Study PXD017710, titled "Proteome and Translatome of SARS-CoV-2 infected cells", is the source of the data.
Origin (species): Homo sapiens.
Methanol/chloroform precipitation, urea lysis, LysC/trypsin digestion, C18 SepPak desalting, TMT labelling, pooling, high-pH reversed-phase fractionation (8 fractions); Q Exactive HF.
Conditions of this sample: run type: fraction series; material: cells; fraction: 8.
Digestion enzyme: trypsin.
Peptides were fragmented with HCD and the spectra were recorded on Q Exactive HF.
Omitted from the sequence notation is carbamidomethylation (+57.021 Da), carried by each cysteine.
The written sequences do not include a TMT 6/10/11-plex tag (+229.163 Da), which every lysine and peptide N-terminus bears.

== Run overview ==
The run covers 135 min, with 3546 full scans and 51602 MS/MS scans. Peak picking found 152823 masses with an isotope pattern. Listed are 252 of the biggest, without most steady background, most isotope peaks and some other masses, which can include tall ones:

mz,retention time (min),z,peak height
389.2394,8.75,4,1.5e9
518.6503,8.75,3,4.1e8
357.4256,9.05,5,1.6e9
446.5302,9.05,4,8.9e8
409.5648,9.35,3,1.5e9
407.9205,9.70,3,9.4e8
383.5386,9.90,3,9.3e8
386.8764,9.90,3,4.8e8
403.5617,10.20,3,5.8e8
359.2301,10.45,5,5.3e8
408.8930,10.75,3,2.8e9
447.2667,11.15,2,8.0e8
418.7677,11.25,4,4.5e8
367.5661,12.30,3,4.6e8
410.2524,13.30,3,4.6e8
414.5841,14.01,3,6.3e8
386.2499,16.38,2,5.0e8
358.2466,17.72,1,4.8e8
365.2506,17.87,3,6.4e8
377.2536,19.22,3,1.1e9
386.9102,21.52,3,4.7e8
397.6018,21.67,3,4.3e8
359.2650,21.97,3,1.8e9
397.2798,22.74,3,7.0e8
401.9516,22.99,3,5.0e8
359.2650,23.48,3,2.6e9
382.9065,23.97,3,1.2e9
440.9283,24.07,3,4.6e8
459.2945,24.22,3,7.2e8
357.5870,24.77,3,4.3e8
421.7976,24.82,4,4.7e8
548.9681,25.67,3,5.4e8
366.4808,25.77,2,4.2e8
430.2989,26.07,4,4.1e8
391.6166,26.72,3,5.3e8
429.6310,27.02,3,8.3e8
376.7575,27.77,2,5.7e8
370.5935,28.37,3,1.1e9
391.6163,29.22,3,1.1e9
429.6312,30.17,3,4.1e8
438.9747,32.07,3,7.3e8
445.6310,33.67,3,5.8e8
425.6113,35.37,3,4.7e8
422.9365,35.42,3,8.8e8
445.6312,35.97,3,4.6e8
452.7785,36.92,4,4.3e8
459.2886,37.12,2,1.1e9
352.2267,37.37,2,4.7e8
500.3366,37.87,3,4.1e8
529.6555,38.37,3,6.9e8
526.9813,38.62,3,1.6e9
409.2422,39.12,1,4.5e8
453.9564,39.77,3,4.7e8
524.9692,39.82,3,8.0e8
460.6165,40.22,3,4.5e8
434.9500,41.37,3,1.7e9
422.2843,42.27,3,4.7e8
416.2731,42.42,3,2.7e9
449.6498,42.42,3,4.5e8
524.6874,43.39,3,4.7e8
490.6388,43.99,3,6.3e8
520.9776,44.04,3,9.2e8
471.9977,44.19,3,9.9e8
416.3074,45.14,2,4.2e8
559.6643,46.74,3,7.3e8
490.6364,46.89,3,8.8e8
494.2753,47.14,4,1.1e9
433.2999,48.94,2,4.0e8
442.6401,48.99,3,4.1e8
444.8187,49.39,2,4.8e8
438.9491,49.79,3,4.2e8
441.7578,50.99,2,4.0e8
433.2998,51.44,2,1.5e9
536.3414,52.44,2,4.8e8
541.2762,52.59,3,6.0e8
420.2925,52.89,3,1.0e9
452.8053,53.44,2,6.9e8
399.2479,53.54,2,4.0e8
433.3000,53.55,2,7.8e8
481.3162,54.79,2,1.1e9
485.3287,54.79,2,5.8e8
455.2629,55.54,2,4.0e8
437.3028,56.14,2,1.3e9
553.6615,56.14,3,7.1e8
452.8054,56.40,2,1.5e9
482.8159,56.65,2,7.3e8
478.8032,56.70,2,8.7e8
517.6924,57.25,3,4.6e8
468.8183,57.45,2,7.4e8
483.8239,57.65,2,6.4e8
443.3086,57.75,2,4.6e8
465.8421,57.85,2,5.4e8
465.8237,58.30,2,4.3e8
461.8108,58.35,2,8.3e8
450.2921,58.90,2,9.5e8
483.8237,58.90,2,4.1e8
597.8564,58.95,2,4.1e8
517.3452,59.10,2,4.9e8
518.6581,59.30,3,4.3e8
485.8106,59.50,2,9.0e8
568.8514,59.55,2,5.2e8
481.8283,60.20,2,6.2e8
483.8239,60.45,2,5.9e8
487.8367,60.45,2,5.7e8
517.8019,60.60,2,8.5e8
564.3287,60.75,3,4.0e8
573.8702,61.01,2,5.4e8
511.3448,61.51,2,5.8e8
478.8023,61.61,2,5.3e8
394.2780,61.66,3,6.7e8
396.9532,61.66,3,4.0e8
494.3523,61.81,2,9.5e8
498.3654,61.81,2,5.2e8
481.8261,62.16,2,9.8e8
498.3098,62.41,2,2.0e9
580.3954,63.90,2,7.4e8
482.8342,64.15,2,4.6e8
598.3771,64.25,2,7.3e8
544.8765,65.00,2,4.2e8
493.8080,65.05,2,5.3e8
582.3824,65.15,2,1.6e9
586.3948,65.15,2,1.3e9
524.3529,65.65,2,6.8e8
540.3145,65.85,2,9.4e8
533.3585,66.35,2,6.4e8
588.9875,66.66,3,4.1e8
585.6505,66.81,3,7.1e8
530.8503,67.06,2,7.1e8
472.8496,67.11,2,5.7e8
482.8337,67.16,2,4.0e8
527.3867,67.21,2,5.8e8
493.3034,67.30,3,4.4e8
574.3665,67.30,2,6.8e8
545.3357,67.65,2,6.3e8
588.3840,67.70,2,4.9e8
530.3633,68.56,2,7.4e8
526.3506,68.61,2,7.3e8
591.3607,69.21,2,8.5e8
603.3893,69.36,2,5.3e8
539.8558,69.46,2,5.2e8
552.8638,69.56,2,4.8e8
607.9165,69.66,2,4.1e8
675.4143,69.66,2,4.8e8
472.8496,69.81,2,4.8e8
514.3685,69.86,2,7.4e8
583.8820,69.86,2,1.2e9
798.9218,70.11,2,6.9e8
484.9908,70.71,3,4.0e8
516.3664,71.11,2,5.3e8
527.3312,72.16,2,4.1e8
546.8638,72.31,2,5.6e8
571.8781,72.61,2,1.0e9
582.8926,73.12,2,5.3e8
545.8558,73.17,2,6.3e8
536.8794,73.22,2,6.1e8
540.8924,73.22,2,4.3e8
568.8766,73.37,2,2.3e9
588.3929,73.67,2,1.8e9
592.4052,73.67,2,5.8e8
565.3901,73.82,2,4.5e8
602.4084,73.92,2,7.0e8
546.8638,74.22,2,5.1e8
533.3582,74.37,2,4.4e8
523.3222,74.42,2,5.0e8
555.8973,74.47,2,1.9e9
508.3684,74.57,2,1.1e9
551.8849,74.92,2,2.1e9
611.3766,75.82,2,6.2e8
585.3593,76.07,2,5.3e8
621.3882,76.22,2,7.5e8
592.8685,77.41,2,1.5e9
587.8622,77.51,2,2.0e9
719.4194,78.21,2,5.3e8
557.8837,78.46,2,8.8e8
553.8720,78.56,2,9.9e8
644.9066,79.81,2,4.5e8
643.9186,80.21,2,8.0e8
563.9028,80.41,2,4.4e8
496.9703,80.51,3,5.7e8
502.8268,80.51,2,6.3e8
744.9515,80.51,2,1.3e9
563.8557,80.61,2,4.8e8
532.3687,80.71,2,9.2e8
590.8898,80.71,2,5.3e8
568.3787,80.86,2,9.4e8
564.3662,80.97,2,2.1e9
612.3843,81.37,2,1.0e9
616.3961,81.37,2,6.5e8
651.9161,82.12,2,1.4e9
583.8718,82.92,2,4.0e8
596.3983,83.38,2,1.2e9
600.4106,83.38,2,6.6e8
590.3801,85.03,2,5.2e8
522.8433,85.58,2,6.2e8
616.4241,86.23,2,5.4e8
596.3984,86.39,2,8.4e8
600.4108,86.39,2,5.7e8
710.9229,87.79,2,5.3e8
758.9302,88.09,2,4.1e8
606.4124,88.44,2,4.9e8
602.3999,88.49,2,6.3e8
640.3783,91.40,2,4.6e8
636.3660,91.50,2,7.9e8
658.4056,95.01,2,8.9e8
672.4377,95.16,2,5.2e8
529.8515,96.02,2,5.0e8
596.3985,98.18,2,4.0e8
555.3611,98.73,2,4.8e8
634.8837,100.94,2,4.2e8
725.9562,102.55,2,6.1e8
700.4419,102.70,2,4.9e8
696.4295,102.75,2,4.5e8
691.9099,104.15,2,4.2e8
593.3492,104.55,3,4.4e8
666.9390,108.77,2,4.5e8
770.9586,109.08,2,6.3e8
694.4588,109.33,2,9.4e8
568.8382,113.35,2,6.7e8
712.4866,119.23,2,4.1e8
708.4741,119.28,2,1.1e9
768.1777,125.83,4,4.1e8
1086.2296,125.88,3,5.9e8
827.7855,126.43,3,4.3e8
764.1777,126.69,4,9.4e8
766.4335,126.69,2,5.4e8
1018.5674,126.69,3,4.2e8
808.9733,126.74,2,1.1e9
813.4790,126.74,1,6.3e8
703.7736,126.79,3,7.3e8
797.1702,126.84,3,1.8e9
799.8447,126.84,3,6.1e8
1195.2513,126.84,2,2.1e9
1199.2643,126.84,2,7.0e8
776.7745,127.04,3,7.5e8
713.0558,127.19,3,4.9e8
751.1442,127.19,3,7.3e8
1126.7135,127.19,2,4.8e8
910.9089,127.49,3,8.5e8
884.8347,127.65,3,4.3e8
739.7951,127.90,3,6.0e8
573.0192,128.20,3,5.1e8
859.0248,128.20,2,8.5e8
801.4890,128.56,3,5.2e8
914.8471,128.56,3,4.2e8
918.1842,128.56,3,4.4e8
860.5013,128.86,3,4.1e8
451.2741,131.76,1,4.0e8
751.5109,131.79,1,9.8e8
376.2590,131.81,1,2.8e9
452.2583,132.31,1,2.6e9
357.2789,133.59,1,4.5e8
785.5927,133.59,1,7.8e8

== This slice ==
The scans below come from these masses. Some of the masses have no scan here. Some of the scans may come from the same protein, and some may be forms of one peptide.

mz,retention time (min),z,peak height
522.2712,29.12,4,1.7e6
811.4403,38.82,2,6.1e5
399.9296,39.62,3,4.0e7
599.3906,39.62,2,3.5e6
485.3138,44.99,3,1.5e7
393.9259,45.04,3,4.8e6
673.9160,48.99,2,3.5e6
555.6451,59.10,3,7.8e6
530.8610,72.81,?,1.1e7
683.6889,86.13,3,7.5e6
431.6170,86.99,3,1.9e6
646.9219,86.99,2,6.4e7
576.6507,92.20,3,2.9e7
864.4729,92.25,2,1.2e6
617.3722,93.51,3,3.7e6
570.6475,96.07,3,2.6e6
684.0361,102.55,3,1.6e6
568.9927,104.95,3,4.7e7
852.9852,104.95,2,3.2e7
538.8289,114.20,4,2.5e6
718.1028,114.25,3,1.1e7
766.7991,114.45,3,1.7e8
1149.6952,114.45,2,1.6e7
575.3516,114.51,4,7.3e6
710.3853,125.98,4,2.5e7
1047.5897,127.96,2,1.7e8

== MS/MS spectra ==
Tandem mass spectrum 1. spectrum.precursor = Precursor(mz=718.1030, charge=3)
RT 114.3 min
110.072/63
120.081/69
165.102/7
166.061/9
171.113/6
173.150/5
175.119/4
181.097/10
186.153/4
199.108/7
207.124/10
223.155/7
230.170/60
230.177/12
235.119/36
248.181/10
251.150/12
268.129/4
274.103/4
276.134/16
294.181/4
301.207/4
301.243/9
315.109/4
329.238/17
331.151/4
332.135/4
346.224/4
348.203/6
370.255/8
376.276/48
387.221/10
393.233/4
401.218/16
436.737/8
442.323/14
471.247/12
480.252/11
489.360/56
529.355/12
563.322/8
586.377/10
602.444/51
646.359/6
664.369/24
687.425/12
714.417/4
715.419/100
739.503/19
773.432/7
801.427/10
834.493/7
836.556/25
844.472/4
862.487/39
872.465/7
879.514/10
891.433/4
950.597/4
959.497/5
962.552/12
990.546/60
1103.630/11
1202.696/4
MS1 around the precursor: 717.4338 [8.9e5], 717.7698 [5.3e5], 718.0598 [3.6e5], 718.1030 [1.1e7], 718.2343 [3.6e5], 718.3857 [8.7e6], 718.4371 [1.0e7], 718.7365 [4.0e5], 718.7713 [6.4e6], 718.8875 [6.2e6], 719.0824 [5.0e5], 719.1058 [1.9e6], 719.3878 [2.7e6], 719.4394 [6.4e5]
Ion assignments:
immonium H: 110.07
immonium F: 120.08
PH-CO internal: 207.12
HL-CO internal: 223.16
tag ion: 230.17
PH internal: 235.12
HL internal: 251.15
SGE internal: 274.10
FQ internal: 276.13
a1: 301.24
b1: 329.24
PHL internal: 348.20
y4²⁺: 370.26
y1: 376.28
b2: 442.32
y2: 489.36
b3: 529.36
b4: 586.38
y3: 602.44
a5: 687.43
b5: 715.42
y4: 739.50
a6: 834.49
y5: 836.56
b6-H2O: 844.47
b6: 862.49
y6: 950.60
a7: 962.55
b7: 990.55
b8: 1103.63
b9: 1202.70
Likeliest peptide: VLSGEFQIVNPHLLK 99%
Source protein: Ribonucleoside-diphosphate reductase large subunit (RRM1, P23921)

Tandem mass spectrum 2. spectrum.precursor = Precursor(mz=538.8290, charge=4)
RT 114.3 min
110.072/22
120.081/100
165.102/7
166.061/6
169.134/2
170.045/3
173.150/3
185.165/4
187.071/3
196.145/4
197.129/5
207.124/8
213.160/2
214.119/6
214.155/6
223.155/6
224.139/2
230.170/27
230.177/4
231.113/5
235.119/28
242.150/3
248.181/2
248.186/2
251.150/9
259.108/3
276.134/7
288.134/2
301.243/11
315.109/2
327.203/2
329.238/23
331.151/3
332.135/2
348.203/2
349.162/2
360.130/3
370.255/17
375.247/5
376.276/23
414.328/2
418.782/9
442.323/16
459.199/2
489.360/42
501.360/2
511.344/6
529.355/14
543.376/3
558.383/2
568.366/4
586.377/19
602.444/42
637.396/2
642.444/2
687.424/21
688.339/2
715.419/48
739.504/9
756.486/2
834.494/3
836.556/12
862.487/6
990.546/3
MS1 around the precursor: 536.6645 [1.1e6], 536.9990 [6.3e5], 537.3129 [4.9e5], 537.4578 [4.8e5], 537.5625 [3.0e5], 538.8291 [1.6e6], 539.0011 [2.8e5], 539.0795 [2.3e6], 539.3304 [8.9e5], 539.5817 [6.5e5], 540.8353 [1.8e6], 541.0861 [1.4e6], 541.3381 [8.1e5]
The same neutral mass as scan 1, at another charge and at about the same time. Shared peaks include scan 1's b6, b7, y1, y2, y3, y4, y4²⁺ and y5.
Ion assignments:
immonium H: 110.07
immonium F: 120.08
IV-CO internal: 185.17
GE internal: 187.07
PH-CO internal: 207.12
IV internal: 213.16
VN internal: 214.12
QI-CO internal: 214.16
HL-CO internal: 223.16
tag ion: 230.17
PH internal: 235.12
QI internal: 242.15
HL internal: 251.15
FQ internal: 276.13
a1: 301.24
IVN internal: 327.20
b1: 329.24
PHL internal: 348.20
NPH internal: 349.16
y4²⁺: 370.26
y1: 376.28
a2: 414.33
y5²⁺: 418.78
b2: 442.32
y2: 489.36
a3: 501.36
b3-H2O: 511.34
b3: 529.36
a4: 558.38
b4-H2O: 568.37
b4: 586.38
y3: 602.44
y9-NH3²⁺: 637.40
a5: 687.42
b5: 715.42
y4: 739.50
a6: 834.49
y5: 836.56
b6: 862.49
b7: 990.55
Likeliest peptide: VLSGEFQIVNPHLLK 99%
Source protein: Ribonucleoside-diphosphate reductase large subunit (RRM1, P23921)

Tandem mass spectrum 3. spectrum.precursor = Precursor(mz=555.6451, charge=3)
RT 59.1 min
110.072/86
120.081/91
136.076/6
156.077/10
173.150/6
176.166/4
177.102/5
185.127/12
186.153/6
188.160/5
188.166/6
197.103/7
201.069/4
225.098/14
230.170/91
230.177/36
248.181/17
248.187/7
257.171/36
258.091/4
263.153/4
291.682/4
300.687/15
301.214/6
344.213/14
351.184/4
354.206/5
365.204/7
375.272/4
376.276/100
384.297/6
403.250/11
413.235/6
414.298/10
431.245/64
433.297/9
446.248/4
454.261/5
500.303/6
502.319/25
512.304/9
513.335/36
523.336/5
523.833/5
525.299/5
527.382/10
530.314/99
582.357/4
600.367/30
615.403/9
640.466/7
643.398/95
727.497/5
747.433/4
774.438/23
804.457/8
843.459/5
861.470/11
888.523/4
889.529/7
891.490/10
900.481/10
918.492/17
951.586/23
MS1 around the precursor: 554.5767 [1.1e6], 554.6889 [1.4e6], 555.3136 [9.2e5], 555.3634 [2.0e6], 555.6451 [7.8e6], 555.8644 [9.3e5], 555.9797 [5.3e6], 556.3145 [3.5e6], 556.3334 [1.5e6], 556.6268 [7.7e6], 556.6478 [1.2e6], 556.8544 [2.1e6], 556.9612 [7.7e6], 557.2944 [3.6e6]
Ion assignments:
immonium H: 110.07
immonium F: 120.08
SH-CO internal: 197.10
SH internal: 225.10
tag ion: 230.17
y2²⁺: 257.17
y3-H2O²⁺: 291.68
y3²⁺: 300.69
b1: 344.21
y1: 376.28
a2: 403.25
b2-H2O: 413.24
b2: 431.25
y6²⁺: 446.25
a3: 502.32
b3-H2O: 512.30
y2: 513.34
b3: 530.31
y3-H2O: 582.36
y3: 600.37
a4: 615.40
b4: 643.40
y4: 747.43
b5: 774.44
y5: 804.46
b6-H2O: 843.46
b6: 861.47
y6: 891.49
b7-H2O: 900.48
b7: 918.49
Likeliest peptide: NSVLMSGFSHK 99%
Source protein: AMP deaminase 2 (AMPD2, Q01433)

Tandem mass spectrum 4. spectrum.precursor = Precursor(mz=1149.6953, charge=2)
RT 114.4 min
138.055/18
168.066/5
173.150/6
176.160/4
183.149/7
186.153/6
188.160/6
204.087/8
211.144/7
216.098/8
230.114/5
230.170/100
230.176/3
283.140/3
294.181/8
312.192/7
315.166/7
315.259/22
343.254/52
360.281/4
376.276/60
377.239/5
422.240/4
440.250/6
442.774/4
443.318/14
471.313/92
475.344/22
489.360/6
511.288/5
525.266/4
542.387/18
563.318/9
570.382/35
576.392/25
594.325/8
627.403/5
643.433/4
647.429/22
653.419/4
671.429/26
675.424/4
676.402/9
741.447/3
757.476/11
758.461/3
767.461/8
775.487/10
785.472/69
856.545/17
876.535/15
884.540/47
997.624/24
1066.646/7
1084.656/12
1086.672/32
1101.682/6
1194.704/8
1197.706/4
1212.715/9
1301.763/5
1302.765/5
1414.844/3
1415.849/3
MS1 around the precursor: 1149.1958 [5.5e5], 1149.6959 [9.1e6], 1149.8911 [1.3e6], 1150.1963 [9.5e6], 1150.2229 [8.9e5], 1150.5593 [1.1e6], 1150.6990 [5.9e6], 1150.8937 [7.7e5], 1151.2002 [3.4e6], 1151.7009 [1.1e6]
Ion assignments:
PL-CO internal: 183.15
PL internal: 211.14
TN internal: 216.10
TQ internal: 230.11
tag ion: 230.17
PLT-H2O internal: 294.18
PLT internal: 312.19
VTN internal: 315.17
a1: 315.26
b1: 343.25
y1: 376.28
QPLT internal: 440.25
a2: 443.32
b2: 471.31
y2: 475.34
PLTQA internal: 511.29
a3: 542.39
b3: 570.38
y3: 576.39
a4: 643.43
y4: 647.43
b4-H2O: 653.42
b4: 671.43
y5-H2O: 757.48
y5-NH3: 758.46
b5-H2O: 767.46
y5: 775.49
b5: 785.47
a6: 856.55
y6: 876.54
b6: 884.54
b7: 997.62
b8-H2O: 1066.65
b8: 1084.66
y8: 1086.67
b9-H2O: 1194.70
y9-NH3: 1197.71
b9: 1212.72
y10: 1301.76
y10 isotope: 1302.77
y11: 1414.84
y11 isotope: 1415.85
Likeliest peptide: LQVTNVLSQPLTQATVK 99%
Source protein: Dolichyl-diphosphooligosaccharide--protein glycosyltransferase subunit 2 (RPN2, P04844)

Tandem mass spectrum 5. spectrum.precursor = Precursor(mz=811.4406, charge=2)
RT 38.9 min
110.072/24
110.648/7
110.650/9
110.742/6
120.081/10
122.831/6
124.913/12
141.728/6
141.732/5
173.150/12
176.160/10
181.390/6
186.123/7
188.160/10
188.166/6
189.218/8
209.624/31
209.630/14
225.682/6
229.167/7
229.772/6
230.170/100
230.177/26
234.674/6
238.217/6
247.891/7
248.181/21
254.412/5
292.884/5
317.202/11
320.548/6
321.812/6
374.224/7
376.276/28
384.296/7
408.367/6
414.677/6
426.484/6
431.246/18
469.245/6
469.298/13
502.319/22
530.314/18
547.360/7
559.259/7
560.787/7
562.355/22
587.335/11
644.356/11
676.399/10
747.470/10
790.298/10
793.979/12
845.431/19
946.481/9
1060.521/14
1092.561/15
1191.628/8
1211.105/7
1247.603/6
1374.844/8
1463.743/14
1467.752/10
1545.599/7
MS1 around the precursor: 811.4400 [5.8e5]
Ion assignments:
tag ion: 230.17
b1: 317.20
b2: 374.22
y1: 376.28
b3: 431.25
a4: 502.32
b4: 530.31
y2: 562.36
b5: 587.34
b6: 644.36
y3: 676.40
b8: 845.43
b9: 946.48
b10: 1060.52
y8: 1092.56
y9: 1191.63
Likeliest peptide: SGGVGGSNTNWK 99%
Source protein: Replication protein A 70 kDa DNA-binding subunit (RPA1, P27694)

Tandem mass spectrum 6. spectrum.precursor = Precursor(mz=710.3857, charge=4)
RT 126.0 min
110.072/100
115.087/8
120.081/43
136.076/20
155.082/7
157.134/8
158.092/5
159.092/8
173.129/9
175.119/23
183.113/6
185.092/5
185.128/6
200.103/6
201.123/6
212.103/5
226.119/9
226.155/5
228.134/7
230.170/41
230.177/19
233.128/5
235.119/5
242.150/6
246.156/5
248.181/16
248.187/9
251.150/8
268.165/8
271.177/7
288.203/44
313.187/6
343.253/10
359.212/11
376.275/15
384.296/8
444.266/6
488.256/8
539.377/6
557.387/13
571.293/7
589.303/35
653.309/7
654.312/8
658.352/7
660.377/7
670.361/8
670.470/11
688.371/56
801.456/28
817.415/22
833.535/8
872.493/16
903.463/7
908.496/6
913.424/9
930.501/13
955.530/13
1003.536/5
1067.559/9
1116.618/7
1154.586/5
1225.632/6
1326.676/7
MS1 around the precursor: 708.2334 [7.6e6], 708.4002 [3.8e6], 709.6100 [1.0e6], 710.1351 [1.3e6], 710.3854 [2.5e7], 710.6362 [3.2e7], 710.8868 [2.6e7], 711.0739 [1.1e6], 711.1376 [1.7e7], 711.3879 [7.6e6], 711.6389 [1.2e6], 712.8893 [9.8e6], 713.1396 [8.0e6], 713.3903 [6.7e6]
Ion assignments:
immonium H: 110.07
LA-CO internal: 157.13
y1-NH3: 158.09
TV-CO internal: 173.13
y1: 175.12
TV-H2O internal: 183.11
LA internal: 185.13
QA internal: 200.10
TV internal: 201.12
VQ internal: 228.13
tag ion: 230.17
LQ internal: 242.15
HL internal: 251.15
y2-NH3: 271.18
y2: 288.20
QAL internal: 313.19
b1: 359.21
b2: 488.26
b3-H2O: 571.29
b3: 589.30
a4: 660.38
b4-H2O: 670.36
b4: 688.37
b5: 801.46
y7: 817.42
b6: 872.49
y8: 930.50
b7-H2O: 955.53
y9: 1067.56
y21-H2O²⁺: 1116.62
y10: 1154.59
y11: 1225.63
y12: 1326.68
Likeliest peptide: EETVLATVQALQTASHLSQQADLR 99%
Source protein: Dolichyl-diphosphooligosaccharide--protein glycosyltransferase subunit 2 (RPN2, P04844)

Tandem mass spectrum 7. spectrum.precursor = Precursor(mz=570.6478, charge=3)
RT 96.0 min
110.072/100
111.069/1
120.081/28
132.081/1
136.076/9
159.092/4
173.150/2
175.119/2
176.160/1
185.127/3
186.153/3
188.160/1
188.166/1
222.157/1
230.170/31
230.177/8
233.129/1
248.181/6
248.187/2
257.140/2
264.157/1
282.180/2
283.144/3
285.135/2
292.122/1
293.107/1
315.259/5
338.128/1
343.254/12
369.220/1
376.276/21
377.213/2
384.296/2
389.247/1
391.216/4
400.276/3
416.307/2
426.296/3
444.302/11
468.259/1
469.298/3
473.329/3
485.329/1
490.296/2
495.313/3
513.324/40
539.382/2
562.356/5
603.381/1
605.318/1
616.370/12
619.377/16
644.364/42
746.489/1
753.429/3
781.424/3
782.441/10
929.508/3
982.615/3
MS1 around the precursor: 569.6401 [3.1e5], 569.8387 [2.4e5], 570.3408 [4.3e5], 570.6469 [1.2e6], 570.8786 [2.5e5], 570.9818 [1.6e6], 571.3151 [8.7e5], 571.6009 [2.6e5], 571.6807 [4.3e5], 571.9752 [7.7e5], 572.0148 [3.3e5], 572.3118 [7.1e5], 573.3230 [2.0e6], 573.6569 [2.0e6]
Ion assignments:
immonium H: 110.07
immonium F: 120.08
immonium Y: 136.08
immonium W: 159.09
tag ion: 230.17
HF-CO internal: 257.14
HF internal: 285.14
a1: 315.26
S(-18.01)MH internal: 338.13
b1: 343.25
y1: 376.28
b5²⁺: 391.22
a2: 416.31
b2-H2O: 426.30
b2: 444.30
a3: 485.33
b3-H2O: 495.31
b3: 513.32
y2: 562.36
a4: 616.37
y3: 619.38
b4: 644.36
a5: 753.43
b5: 781.42
y4: 782.44
y5: 929.51
Likeliest peptide: LTS(-18.01)MHFYGWK 90%
Source protein: Ribonucleoside-diphosphate reductase large subunit (RRM1, P23921)

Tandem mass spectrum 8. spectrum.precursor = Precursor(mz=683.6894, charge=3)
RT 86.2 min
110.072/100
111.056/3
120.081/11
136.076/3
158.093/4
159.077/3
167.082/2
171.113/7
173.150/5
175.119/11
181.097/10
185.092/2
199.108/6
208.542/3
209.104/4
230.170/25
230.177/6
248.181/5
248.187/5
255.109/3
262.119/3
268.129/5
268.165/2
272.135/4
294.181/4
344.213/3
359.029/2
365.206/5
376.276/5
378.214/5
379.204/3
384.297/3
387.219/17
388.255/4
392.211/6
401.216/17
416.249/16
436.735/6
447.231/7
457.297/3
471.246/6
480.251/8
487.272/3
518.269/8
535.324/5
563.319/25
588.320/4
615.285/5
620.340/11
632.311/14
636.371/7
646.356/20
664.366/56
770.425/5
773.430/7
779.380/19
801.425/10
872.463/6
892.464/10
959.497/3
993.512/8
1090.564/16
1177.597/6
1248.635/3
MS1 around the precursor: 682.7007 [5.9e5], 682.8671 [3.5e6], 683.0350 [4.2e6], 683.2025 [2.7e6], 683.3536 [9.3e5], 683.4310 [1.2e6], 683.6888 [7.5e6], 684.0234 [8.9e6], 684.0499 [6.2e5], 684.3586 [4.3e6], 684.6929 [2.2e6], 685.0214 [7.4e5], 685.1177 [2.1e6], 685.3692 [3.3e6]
Ion assignments:
immonium H: 110.07
immonium F: 120.08
y1-NH3: 158.09
AS internal: 159.08
SP-H2O internal: 167.08
PT-CO internal: 171.11
y1: 175.12
PT-H2O internal: 181.10
SP internal: 185.09
PT internal: 199.11
HA internal: 209.10
tag ion: 230.17
FN internal: 262.12
y2-NH3: 272.14
a1: 388.26
b4-H2O²⁺: 392.21
b4²⁺: 401.22
b1: 416.25
b5²⁺: 436.74
y4: 447.23
b6-H2O²⁺: 471.25
b6²⁺: 480.25
y5: 518.27
a2: 535.32
b2: 563.32
y6-NH3: 615.29
y6: 632.31
a3: 636.37
b3-H2O: 646.36
b3: 664.37
a4: 773.43
y7: 779.38
b4: 801.43
b5: 872.46
y8: 892.46
b6: 959.50
y9: 993.51
y10: 1090.56
y11: 1177.60
y12: 1248.64
Likeliest peptide: WFTHASPTLFNAGTNR 99%
Source protein: Ribonucleoside-diphosphate reductase large subunit (RRM1, P23921)

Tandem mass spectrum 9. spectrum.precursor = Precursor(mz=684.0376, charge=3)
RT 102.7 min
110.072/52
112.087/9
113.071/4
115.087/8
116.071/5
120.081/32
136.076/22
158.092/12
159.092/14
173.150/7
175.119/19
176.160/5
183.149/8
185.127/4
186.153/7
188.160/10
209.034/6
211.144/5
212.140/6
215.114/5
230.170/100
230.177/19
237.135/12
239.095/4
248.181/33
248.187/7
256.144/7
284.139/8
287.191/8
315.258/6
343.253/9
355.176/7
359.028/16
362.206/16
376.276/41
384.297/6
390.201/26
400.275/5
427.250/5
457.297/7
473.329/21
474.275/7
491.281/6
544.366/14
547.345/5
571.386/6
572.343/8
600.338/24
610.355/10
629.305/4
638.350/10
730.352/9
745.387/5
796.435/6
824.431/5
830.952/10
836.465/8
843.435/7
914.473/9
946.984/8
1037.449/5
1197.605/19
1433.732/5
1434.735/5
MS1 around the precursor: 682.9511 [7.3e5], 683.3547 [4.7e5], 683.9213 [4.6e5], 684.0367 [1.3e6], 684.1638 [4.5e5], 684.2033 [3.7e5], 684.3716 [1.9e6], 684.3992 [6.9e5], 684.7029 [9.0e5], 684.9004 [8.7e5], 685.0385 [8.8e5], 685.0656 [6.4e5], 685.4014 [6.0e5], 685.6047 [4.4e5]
Ion assignments:
immonium R-NH3: 112.09
immonium F: 120.08
immonium Y: 136.08
y1-NH3: 158.09
immonium W: 159.09
y1: 175.12
y2-NH3: 215.11
tag ion: 230.17
PWA internal: 355.18
a1: 362.21
b1: 390.20
b5²⁺: 427.25
a3: 572.34
b3: 600.34
y5: 629.31
y6: 730.35
y14²⁺: 830.95
b5-NH3: 836.47
y7: 843.44
y8: 914.47
y10: 1197.61
y12-NH3: 1433.73
y12-NH3 isotope: 1434.74
Likeliest peptide: CPLPRPWALTFSYGR 99%
Source protein: Fructose-bisphosphate aldolase C (ALDOC, P09972)

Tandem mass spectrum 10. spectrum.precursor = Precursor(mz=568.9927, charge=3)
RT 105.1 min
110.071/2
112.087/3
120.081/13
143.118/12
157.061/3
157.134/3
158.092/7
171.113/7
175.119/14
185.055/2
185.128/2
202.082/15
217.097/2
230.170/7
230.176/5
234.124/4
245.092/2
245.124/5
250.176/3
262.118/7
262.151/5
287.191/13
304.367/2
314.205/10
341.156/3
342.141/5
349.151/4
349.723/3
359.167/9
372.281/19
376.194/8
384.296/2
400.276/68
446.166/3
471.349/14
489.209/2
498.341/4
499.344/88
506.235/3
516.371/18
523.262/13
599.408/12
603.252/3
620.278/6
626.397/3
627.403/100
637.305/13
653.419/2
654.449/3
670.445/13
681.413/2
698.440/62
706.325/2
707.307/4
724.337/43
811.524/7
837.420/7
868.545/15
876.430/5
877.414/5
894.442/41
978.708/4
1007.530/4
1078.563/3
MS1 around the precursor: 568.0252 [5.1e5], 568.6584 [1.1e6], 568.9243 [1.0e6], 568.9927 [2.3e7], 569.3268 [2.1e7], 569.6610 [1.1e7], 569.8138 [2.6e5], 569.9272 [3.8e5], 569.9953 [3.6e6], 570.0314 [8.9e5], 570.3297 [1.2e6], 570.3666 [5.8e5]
Ion assignments:
immonium R-NH3: 112.09
immonium F: 120.08
LG-CO internal: 143.12
AL-CO internal: 157.13
y1-NH3: 158.09
LG internal: 171.11
y1: 175.12
AL internal: 185.13
SN internal: 202.08
tag ion: 230.17
NF-CO internal: 234.12
y2-NH3: 245.12
NF internal: 262.12
y2: 262.15
b1: 287.19
SNF internal: 349.15
y3-NH3: 359.17
a2: 372.28
y3: 376.19
b2: 400.28
a3: 471.35
b3: 499.34
y4-NH3: 506.24
y4: 523.26
a4: 599.41
y5-NH3: 620.28
b4: 627.40
y5: 637.31
a5: 670.45
b5-NH3: 681.41
b5: 698.44
y6-H2O: 706.33
y6-NH3: 707.31
y6: 724.34
b6: 811.52
y7: 837.42
b7: 868.55
y8-H2O: 876.43
y8-NH3: 877.41
y8: 894.44
y9: 1007.53
y10: 1078.56
Likeliest peptide: GLVQALGLSNFNSR 99%
Source protein: Aldo-keto reductase family 1 member A1 (AKR1A1, P14550)

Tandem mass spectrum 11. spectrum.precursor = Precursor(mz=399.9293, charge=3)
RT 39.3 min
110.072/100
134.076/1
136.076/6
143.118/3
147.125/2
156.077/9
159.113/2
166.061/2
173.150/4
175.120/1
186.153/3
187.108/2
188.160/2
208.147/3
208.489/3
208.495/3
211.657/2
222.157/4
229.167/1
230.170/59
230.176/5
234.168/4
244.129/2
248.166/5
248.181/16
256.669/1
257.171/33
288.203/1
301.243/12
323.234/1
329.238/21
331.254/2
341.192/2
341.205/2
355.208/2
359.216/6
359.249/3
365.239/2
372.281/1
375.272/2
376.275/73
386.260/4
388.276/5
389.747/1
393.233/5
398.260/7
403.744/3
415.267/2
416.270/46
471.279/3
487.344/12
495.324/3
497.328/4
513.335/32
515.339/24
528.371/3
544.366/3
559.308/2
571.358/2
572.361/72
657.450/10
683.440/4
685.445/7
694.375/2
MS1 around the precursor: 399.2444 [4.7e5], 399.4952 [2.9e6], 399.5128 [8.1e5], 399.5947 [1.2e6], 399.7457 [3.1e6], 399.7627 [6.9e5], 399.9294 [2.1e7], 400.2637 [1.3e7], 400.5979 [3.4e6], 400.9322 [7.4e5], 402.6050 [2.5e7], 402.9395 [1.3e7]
Ion assignments:
immonium H: 110.07
SV-CO internal: 159.11
SV internal: 187.11
tag ion: 230.17
SVG internal: 244.13
y2²⁺: 257.17
a1: 301.24
b1: 329.24
y1-NH3: 359.25
y1: 376.28
a2: 388.28
b2-H2O: 398.26
b2: 416.27
a3: 487.34
y2-H2O: 495.32
b3-H2O: 497.33
y2: 513.34
b3: 515.34
a4: 544.37
b4: 572.36
a5: 657.45
y4: 683.44
b5: 685.45
Likeliest peptide: VSVGIHK 99%
Source protein: Ribonucleoside-diphosphate reductase large subunit (RRM1, P23921)

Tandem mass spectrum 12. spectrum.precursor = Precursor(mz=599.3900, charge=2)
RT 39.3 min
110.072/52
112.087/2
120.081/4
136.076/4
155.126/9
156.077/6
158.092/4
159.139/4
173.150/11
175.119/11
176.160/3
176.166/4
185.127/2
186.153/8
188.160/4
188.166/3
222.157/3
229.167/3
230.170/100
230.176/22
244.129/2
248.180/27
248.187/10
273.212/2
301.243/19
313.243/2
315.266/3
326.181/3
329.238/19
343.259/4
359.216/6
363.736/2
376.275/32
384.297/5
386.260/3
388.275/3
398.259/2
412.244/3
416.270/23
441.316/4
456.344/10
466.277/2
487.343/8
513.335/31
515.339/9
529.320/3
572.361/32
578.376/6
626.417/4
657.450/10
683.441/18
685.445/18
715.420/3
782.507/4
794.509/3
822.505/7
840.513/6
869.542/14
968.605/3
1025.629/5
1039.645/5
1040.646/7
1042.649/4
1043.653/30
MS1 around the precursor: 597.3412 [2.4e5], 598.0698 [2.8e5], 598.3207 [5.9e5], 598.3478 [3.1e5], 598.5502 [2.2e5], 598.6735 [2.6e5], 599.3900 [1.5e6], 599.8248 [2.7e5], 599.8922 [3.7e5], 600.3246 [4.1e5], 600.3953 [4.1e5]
The same neutral mass as scan 11, in a different charge state and at about the same time. The peaks in common include that scan's b1, b2, b3, b4, b5, y1, y2 and y4.
Ion assignments:
immonium H: 110.07
tag ion: 230.17
SVG internal: 244.13
a1: 301.24
b1: 329.24
y1: 376.28
a2: 388.28
b2-H2O: 398.26
b2: 416.27
a3: 487.34
y2: 513.34
b3: 515.34
b4: 572.36
y3: 626.42
a5: 657.45
y4: 683.44
b5: 685.45
y5: 782.51
a6: 794.51
b6: 822.51
y6: 869.54
Likeliest peptide: VSVGIHK 99%
Source protein: Ribonucleoside-diphosphate reductase large subunit (RRM1, P23921)

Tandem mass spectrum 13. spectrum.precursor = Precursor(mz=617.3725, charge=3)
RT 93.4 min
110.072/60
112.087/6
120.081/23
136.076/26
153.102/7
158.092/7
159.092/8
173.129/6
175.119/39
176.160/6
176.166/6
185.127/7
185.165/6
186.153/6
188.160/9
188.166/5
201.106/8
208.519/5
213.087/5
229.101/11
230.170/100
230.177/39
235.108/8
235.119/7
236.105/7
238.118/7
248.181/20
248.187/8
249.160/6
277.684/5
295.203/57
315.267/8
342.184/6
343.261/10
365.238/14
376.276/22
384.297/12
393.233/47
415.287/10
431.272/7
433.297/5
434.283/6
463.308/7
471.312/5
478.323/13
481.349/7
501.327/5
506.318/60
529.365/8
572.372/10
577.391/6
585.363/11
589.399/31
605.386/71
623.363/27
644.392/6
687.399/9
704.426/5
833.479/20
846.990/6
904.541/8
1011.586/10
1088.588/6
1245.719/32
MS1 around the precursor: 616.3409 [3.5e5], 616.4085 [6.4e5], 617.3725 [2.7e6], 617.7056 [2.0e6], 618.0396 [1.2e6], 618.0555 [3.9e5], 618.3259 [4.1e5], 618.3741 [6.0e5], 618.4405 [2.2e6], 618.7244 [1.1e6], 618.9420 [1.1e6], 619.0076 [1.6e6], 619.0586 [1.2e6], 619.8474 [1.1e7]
Ion assignments:
immonium R-NH3: 112.09
immonium Y: 136.08
y1-NH3: 158.09
y1: 175.12
PM-CO internal: 201.11
PM internal: 229.10
tag ion: 230.17
y3²⁺: 295.20
PML internal: 342.18
a1: 365.24
b1: 393.23
GK internal: 415.29
a2: 478.32
b2: 506.32
y3-NH3: 572.37
a3: 577.39
y3: 589.40
b3: 605.39
y9²⁺: 623.36
y4-NH3: 687.40
y4: 704.43
b5: 833.48
y6: 904.54
y9: 1245.72
Likeliest peptide: YIVPMLTVDGKR 99%
Source protein: Aldo-keto reductase family 1 member A1 (AKR1A1, P14550)

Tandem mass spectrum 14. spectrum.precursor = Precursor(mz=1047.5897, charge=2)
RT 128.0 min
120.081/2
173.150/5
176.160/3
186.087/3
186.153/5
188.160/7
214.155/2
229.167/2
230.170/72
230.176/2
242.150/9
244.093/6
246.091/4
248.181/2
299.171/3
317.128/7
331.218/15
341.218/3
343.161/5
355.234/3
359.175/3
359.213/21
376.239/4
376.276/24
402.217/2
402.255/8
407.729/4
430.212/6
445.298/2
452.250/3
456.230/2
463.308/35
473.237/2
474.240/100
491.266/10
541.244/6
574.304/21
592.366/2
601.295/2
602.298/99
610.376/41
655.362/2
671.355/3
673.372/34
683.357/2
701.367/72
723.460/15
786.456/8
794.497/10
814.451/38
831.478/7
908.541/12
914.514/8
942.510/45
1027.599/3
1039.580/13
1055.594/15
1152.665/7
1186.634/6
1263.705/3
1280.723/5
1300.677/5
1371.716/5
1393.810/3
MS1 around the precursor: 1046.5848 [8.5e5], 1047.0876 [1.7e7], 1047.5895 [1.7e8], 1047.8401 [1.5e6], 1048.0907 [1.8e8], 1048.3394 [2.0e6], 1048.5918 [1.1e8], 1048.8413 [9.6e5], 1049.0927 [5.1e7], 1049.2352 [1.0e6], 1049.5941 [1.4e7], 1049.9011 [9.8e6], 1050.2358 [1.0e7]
Ion assignments:
immonium F: 120.08
NA internal: 186.09
IQ-CO internal: 214.16
tag ion: 230.17
IQ internal: 242.15
DQ internal: 244.09
MN internal: 246.09
NAI internal: 299.17
MNA internal: 317.13
a1: 331.22
QVI internal: 341.22
DQV internal: 343.16
IQL internal: 355.23
LMN internal: 359.18
b1: 359.21
y1: 376.28
LMNA internal: 430.21
y2-H2O: 445.30
b2-H2O: 456.23
y2: 463.31
b2: 474.24
a3: 574.30
y3-H2O: 592.37
b3: 602.30
y3: 610.38
a4: 673.37
b4-H2O: 683.36
b4: 701.37
y4: 723.46
a5: 786.46
y5: 794.50
b5: 814.45
y6: 908.54
a6: 914.51
b6: 942.51
a7: 1027.60
y7: 1039.58
b7: 1055.59
y8: 1152.67
b8: 1186.63
y9-NH3: 1263.71
y9: 1280.72
b9: 1300.68
b10: 1371.72
y10: 1393.81
Likeliest peptide: EDQVIQLMNAIFSK 99%
Source protein: Dolichyl-diphosphooligosaccharide--protein glycosyltransferase subunit 2 (RPN2, P04844)

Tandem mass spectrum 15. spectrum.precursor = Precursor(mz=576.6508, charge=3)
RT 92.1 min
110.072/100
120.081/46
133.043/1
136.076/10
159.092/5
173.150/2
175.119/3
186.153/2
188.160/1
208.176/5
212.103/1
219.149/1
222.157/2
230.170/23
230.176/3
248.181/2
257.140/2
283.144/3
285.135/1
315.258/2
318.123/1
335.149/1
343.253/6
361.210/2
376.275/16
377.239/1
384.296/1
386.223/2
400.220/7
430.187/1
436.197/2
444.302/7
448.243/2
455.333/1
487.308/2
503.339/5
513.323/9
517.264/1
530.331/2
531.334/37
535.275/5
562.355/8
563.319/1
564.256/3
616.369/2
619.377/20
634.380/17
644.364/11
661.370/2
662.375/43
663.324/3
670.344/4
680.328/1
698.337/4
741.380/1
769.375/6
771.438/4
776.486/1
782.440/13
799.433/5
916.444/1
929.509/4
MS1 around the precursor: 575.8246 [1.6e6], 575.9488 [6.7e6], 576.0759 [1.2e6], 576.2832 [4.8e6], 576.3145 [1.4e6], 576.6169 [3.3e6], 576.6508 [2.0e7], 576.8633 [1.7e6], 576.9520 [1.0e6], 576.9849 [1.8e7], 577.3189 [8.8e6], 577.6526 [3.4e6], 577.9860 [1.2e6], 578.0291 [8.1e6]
Against scan 7, the neutral mass is about 18.01 Da heavier. The peaks in common include that scan's b1, b2, y1, y2, y3, y4 and y5. Moved by the same mass, divided by the ion's charge: that scan's b3 to 531.33, b4 to 662.38, b5 to 799.43, b5²⁺ to 400.22.
Ion assignments:
immonium H: 110.07
immonium F: 120.08
immonium Y: 136.08
immonium W: 159.09
tag ion: 230.17
HF-CO internal: 257.14
HF internal: 285.14
a1: 315.26
b1: 343.25
y1: 376.28
b5²⁺: 400.22
b2: 444.30
a3: 503.34
b3-H2O: 513.32
b3: 531.33
y2: 562.36
y3: 619.38
a4: 634.38
b4-H2O: 644.36
b4: 662.38
a5: 771.44
y4: 782.44
b5: 799.43
y5: 929.51
Likeliest peptide: LTSMHFYGWK 99%
Source protein: Ribonucleoside-diphosphate reductase large subunit (RRM1, P23921)

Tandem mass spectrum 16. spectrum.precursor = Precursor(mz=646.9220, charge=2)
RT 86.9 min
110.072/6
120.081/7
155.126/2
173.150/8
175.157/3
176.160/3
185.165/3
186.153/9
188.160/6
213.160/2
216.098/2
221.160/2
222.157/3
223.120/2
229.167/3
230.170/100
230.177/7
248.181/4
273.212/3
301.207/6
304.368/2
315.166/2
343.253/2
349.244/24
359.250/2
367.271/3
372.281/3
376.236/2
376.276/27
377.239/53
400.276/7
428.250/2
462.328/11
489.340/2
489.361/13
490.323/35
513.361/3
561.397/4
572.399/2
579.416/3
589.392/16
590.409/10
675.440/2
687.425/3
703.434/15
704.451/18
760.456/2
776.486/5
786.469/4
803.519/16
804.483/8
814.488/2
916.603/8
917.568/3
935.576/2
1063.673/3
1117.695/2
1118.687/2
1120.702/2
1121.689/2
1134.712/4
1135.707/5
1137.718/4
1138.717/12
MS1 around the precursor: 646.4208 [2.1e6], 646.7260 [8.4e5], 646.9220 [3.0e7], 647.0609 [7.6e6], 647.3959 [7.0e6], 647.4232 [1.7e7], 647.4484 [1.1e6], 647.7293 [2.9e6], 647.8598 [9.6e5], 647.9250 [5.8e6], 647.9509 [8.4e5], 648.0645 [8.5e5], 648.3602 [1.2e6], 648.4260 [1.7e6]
Ion assignments:
immonium F: 120.08
IV-CO internal: 185.17
IV internal: 213.16
NT internal: 216.10
tag ion: 230.17
VNT internal: 315.17
a1: 349.24
y1-NH3: 359.25
y1: 376.28
b1: 377.24
IVNT internal: 428.25
a2: 462.33
y2: 489.36
b2: 490.32
a3: 561.40
y3-H2O: 572.40
b3: 589.39
y3: 590.41
a4: 675.44
y4-NH3: 687.43
b4: 703.43
y4: 704.45
a5: 776.49
b5-H2O: 786.47
y5: 803.52
b5: 804.48
y6: 916.60
b6: 917.57
Likeliest peptide: FIVNTLK 90%; or FLVNTLK 5%
The I/L forms fit the peaks equally well.
Source protein: Replication protein A 70 kDa DNA-binding subunit (RPA1, P27694) (or a close relative)

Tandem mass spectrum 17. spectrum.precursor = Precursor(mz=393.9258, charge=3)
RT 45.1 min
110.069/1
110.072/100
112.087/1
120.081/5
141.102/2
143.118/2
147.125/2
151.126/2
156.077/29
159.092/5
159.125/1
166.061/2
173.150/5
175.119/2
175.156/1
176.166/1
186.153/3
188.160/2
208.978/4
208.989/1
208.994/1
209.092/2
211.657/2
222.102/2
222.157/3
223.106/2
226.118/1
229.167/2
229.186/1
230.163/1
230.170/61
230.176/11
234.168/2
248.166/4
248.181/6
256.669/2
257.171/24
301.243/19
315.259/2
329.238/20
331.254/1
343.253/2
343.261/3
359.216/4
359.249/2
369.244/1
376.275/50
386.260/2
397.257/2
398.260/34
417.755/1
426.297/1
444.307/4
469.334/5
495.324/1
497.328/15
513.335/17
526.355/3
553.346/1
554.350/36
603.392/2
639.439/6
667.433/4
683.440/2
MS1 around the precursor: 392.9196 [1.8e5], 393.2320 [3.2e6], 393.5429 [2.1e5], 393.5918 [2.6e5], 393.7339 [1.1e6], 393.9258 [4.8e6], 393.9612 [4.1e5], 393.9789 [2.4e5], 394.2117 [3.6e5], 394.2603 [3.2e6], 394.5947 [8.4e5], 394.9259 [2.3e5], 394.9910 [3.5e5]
Against scan 12, the neutral mass is about 18.01 Da lighter. Recurring here: that scan's b1, y1, y2 and y4. Moved by the same mass: scan 12's b2 to 398.26, b3 to 497.33, b4 to 554.35, b5 to 667.43.
Ion assignments:
immonium H: 110.07
S(-18.01)VG internal: 226.12
tag ion: 230.17
y2²⁺: 257.17
a1: 301.24
b1: 329.24
y1-NH3: 359.25
y1: 376.28
b2: 398.26
y6-NH3²⁺: 417.76
a3: 469.33
y2-H2O: 495.32
b3: 497.33
y2: 513.34
a4: 526.36
b4: 554.35
a5: 639.44
b5: 667.43
y4: 683.44
Likeliest peptide: VS(-18.01)VGIHK 90%
Source protein: Ribonucleoside-diphosphate reductase large subunit (RRM1, P23921)

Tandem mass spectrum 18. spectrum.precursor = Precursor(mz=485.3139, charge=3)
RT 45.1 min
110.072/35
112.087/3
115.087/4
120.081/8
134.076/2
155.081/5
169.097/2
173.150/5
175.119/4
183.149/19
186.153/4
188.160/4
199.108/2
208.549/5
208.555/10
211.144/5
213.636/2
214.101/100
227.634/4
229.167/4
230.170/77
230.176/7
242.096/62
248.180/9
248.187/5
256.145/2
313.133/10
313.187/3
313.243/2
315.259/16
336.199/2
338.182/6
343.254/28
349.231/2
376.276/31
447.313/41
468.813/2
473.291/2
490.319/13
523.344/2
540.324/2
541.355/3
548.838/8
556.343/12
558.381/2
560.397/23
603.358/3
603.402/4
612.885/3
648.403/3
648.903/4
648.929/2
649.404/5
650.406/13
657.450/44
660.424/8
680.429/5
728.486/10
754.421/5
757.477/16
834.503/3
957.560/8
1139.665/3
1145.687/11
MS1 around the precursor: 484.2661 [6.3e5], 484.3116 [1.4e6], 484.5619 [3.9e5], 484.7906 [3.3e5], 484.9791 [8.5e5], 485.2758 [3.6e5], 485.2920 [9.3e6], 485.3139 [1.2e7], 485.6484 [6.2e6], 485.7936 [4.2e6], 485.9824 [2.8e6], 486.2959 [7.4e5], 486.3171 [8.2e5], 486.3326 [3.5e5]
Ion assignments:
immonium R-NH3: 112.09
tag ion: 230.17
a1: 315.26
b1: 343.25
b4²⁺: 349.23
y1: 376.28
y2-NH3: 473.29
y2: 490.32
b3-H2O: 523.34
b3: 541.36
y8²⁺: 556.34
y3: 603.40
y4: 660.42
b4-NH3: 680.43
y5: 757.48
b6-NH3: 834.50
Likeliest peptide: LPTRPGLNK 99%
Source protein: Histone deacetylase complex subunit SAP30 (SAP30, O75446)

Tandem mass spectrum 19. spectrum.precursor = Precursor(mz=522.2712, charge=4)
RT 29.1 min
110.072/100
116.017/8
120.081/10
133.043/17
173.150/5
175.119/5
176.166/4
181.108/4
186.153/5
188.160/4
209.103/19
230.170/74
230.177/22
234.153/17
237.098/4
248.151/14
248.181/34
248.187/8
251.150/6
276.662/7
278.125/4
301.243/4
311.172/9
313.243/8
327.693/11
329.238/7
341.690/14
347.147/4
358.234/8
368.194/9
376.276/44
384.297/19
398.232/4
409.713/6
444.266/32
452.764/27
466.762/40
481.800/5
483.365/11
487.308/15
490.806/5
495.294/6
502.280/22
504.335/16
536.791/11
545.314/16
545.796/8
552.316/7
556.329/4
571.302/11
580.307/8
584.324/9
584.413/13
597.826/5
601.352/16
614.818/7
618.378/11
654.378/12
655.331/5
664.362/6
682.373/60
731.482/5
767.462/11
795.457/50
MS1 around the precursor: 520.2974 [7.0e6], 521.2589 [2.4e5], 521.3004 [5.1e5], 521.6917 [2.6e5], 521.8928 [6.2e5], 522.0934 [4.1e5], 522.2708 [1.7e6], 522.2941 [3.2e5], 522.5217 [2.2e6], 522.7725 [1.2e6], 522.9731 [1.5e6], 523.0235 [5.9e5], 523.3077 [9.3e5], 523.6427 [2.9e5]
Ion assignments:
immonium H: 110.07
immonium C(cam): 133.04
HA-CO internal: 181.11
HA internal: 209.10
tag ion: 230.17
HI internal: 251.15
a1: 301.24
b1: 329.24
b4²⁺: 341.69
y1: 376.28
b5²⁺: 398.23
b2: 444.27
b6²⁺: 466.76
y2-NH3: 487.31
b7²⁺: 502.28
y2: 504.34
b8-H2O²⁺: 536.79
b3: 545.31
b8²⁺: 545.80
b9-H2O²⁺: 580.31
y3-NH3: 601.35
y3: 618.38
a4: 654.38
b4-H2O: 664.36
b4: 682.37
a5: 767.46
b5: 795.46
Likeliest peptide: VDTHIHASSCMNQK 99%
Source protein: AMP deaminase 2 (AMPD2, Q01433)

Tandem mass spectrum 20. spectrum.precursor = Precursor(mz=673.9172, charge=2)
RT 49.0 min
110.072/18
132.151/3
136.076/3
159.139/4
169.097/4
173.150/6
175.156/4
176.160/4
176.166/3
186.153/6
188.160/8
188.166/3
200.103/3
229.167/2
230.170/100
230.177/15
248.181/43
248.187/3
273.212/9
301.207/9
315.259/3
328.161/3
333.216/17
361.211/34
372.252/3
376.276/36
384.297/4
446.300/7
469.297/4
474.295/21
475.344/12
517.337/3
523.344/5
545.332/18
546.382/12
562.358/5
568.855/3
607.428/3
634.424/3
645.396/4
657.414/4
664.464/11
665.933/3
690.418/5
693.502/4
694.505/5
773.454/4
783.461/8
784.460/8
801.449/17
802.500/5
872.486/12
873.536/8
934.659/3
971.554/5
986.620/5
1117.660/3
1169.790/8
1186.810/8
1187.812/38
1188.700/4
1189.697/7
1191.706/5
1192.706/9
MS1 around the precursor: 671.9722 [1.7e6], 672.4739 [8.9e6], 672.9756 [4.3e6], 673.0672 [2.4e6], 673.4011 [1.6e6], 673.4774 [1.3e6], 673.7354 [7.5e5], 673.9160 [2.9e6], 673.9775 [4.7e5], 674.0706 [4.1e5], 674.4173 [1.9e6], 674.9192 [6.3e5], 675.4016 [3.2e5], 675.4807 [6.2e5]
Ion assignments:
tag ion: 230.17
AQQ internal: 328.16
a1: 333.22
b1: 361.21
y1: 376.28
a2: 446.30
b2: 474.30
y2: 475.34
a3: 517.34
b3: 545.33
y3: 546.38
y4-NH3: 657.41
a5: 773.45
b5: 801.45
y5: 802.50
b6: 872.49
y6: 873.54
b7: 971.55
y7: 986.62
Likeliest peptide: MLAQQAVK 99%
Source protein: Dolichyl-diphosphooligosaccharide--protein glycosyltransferase subunit 2 (RPN2, P04844)

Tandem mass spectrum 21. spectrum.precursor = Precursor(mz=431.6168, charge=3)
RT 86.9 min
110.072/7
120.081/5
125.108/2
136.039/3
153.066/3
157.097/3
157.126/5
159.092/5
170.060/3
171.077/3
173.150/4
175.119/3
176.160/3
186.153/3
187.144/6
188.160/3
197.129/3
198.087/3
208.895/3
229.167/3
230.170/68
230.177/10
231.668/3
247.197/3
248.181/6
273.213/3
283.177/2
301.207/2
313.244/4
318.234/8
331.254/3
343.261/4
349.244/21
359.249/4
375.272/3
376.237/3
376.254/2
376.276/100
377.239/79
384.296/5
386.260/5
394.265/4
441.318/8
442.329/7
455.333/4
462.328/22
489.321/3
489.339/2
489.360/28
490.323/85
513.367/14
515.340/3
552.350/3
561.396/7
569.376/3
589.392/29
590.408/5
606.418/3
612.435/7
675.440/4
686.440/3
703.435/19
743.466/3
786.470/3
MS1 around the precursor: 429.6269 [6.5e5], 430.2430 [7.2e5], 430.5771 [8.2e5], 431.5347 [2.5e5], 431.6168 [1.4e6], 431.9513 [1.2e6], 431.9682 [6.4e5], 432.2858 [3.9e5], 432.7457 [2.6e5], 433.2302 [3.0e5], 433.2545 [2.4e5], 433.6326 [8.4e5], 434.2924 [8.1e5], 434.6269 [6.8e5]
Same neutral mass as scan 16, in a different charge state and at about the same time. Recurring here: scan 16's b1, b2, b3, b4, y1, y2 and y3.
Ion assignments:
immonium F: 120.08
tag ion: 230.17
a1: 349.24
y1-NH3: 359.25
y1: 376.28
b1: 377.24
a2: 462.33
y2: 489.36
b2: 490.32
a3: 561.40
b3: 589.39
y3: 590.41
a4: 675.44
y4-H2O: 686.44
b4: 703.44
b5-H2O: 786.47
Likeliest peptide: FIVNTLK 90%; or FLVNTLK 5%
The I/L forms fit the peaks equally well.
Source protein: Replication protein A 70 kDa DNA-binding subunit (RPA1, P27694) (or a close relative)

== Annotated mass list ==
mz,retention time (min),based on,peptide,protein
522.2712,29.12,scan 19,VDTHIHASSCMNQK,AMPD2
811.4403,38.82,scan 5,SGGVGGSNTNWK,RPA1
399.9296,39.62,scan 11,VSVGIHK,RRM1
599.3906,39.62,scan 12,VSVGIHK,RRM1
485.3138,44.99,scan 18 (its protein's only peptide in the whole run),LPTRPGLNK,SAP30 (rests on one peptide)
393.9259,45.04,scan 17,VS(-18.01)VGIHK,RRM1
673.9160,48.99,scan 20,MLAQQAVK,RPN2
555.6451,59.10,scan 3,NSVLMSGFSHK,AMPD2
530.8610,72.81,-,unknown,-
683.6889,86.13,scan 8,WFTHASPTLFNAGTNR,RRM1
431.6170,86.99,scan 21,FIVNTLK,RPA1 (or a close relative)
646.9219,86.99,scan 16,FIVNTLK,RPA1 (or a close relative)
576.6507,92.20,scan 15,LTSMHFYGWK,RRM1
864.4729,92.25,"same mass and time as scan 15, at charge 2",LTSMHFYGWK,RRM1
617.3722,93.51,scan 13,YIVPMLTVDGKR,AKR1A1
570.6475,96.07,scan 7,LTS(-18.01)MHFYGWK,RRM1
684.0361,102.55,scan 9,CPLPRPWALTFSYGR,ALDOC
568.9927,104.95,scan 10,GLVQALGLSNFNSR,AKR1A1
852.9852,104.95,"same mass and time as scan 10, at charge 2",GLVQALGLSNFNSR,AKR1A1
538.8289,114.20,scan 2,VLSGEFQIVNPHLLK,RRM1
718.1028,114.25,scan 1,VLSGEFQIVNPHLLK,RRM1
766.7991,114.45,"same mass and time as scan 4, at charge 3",LQVTNVLSQPLTQATVK,RPN2
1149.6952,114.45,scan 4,LQVTNVLSQPLTQATVK,RPN2
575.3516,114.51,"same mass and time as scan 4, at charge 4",LQVTNVLSQPLTQATVK,RPN2
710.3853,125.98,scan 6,EETVLATVQALQTASHLSQQADLR,RPN2
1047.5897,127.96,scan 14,EDQVIQLMNAIFSK,RPN2

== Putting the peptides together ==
- Scans 1, 2, 7, 8, 11, 12, 15 and 17: 4 peptides of Ribonucleoside-diphosphate reductase large subunit (RRM1, P23921). These scans cover residues 174-180, 197-212, 629-643 and 720-729 of its 792 residues.
- Scans 3 and 19: 2 peptides of AMP deaminase 2 (AMPD2, Q01433). These scans cover residues 361-374 and 746-756 of its 825 residues.
- Scans 4, 6, 14 and 20: 4 peptides of Dolichyl-diphosphooligosaccharide--protein glycosyltransferase subunit 2 (RPN2, P04844). These scans cover residues 155-178, 230-243, 290-306 and 620-627 of its 631 residues.
- Scans 5, 16 and 21: 2 peptides of Replication protein A 70 kDa DNA-binding subunit (RPA1, P27694). These scans cover residues 82-88 and 432-443 of its 616 residues. 1 of the peptides could also come from a close relative.
- Scans 10 and 13: 2 peptides of Aldo-keto reductase family 1 member A1 (AKR1A1, P14550). These scans cover residues 154-167 and 298-309 of its 325 residues.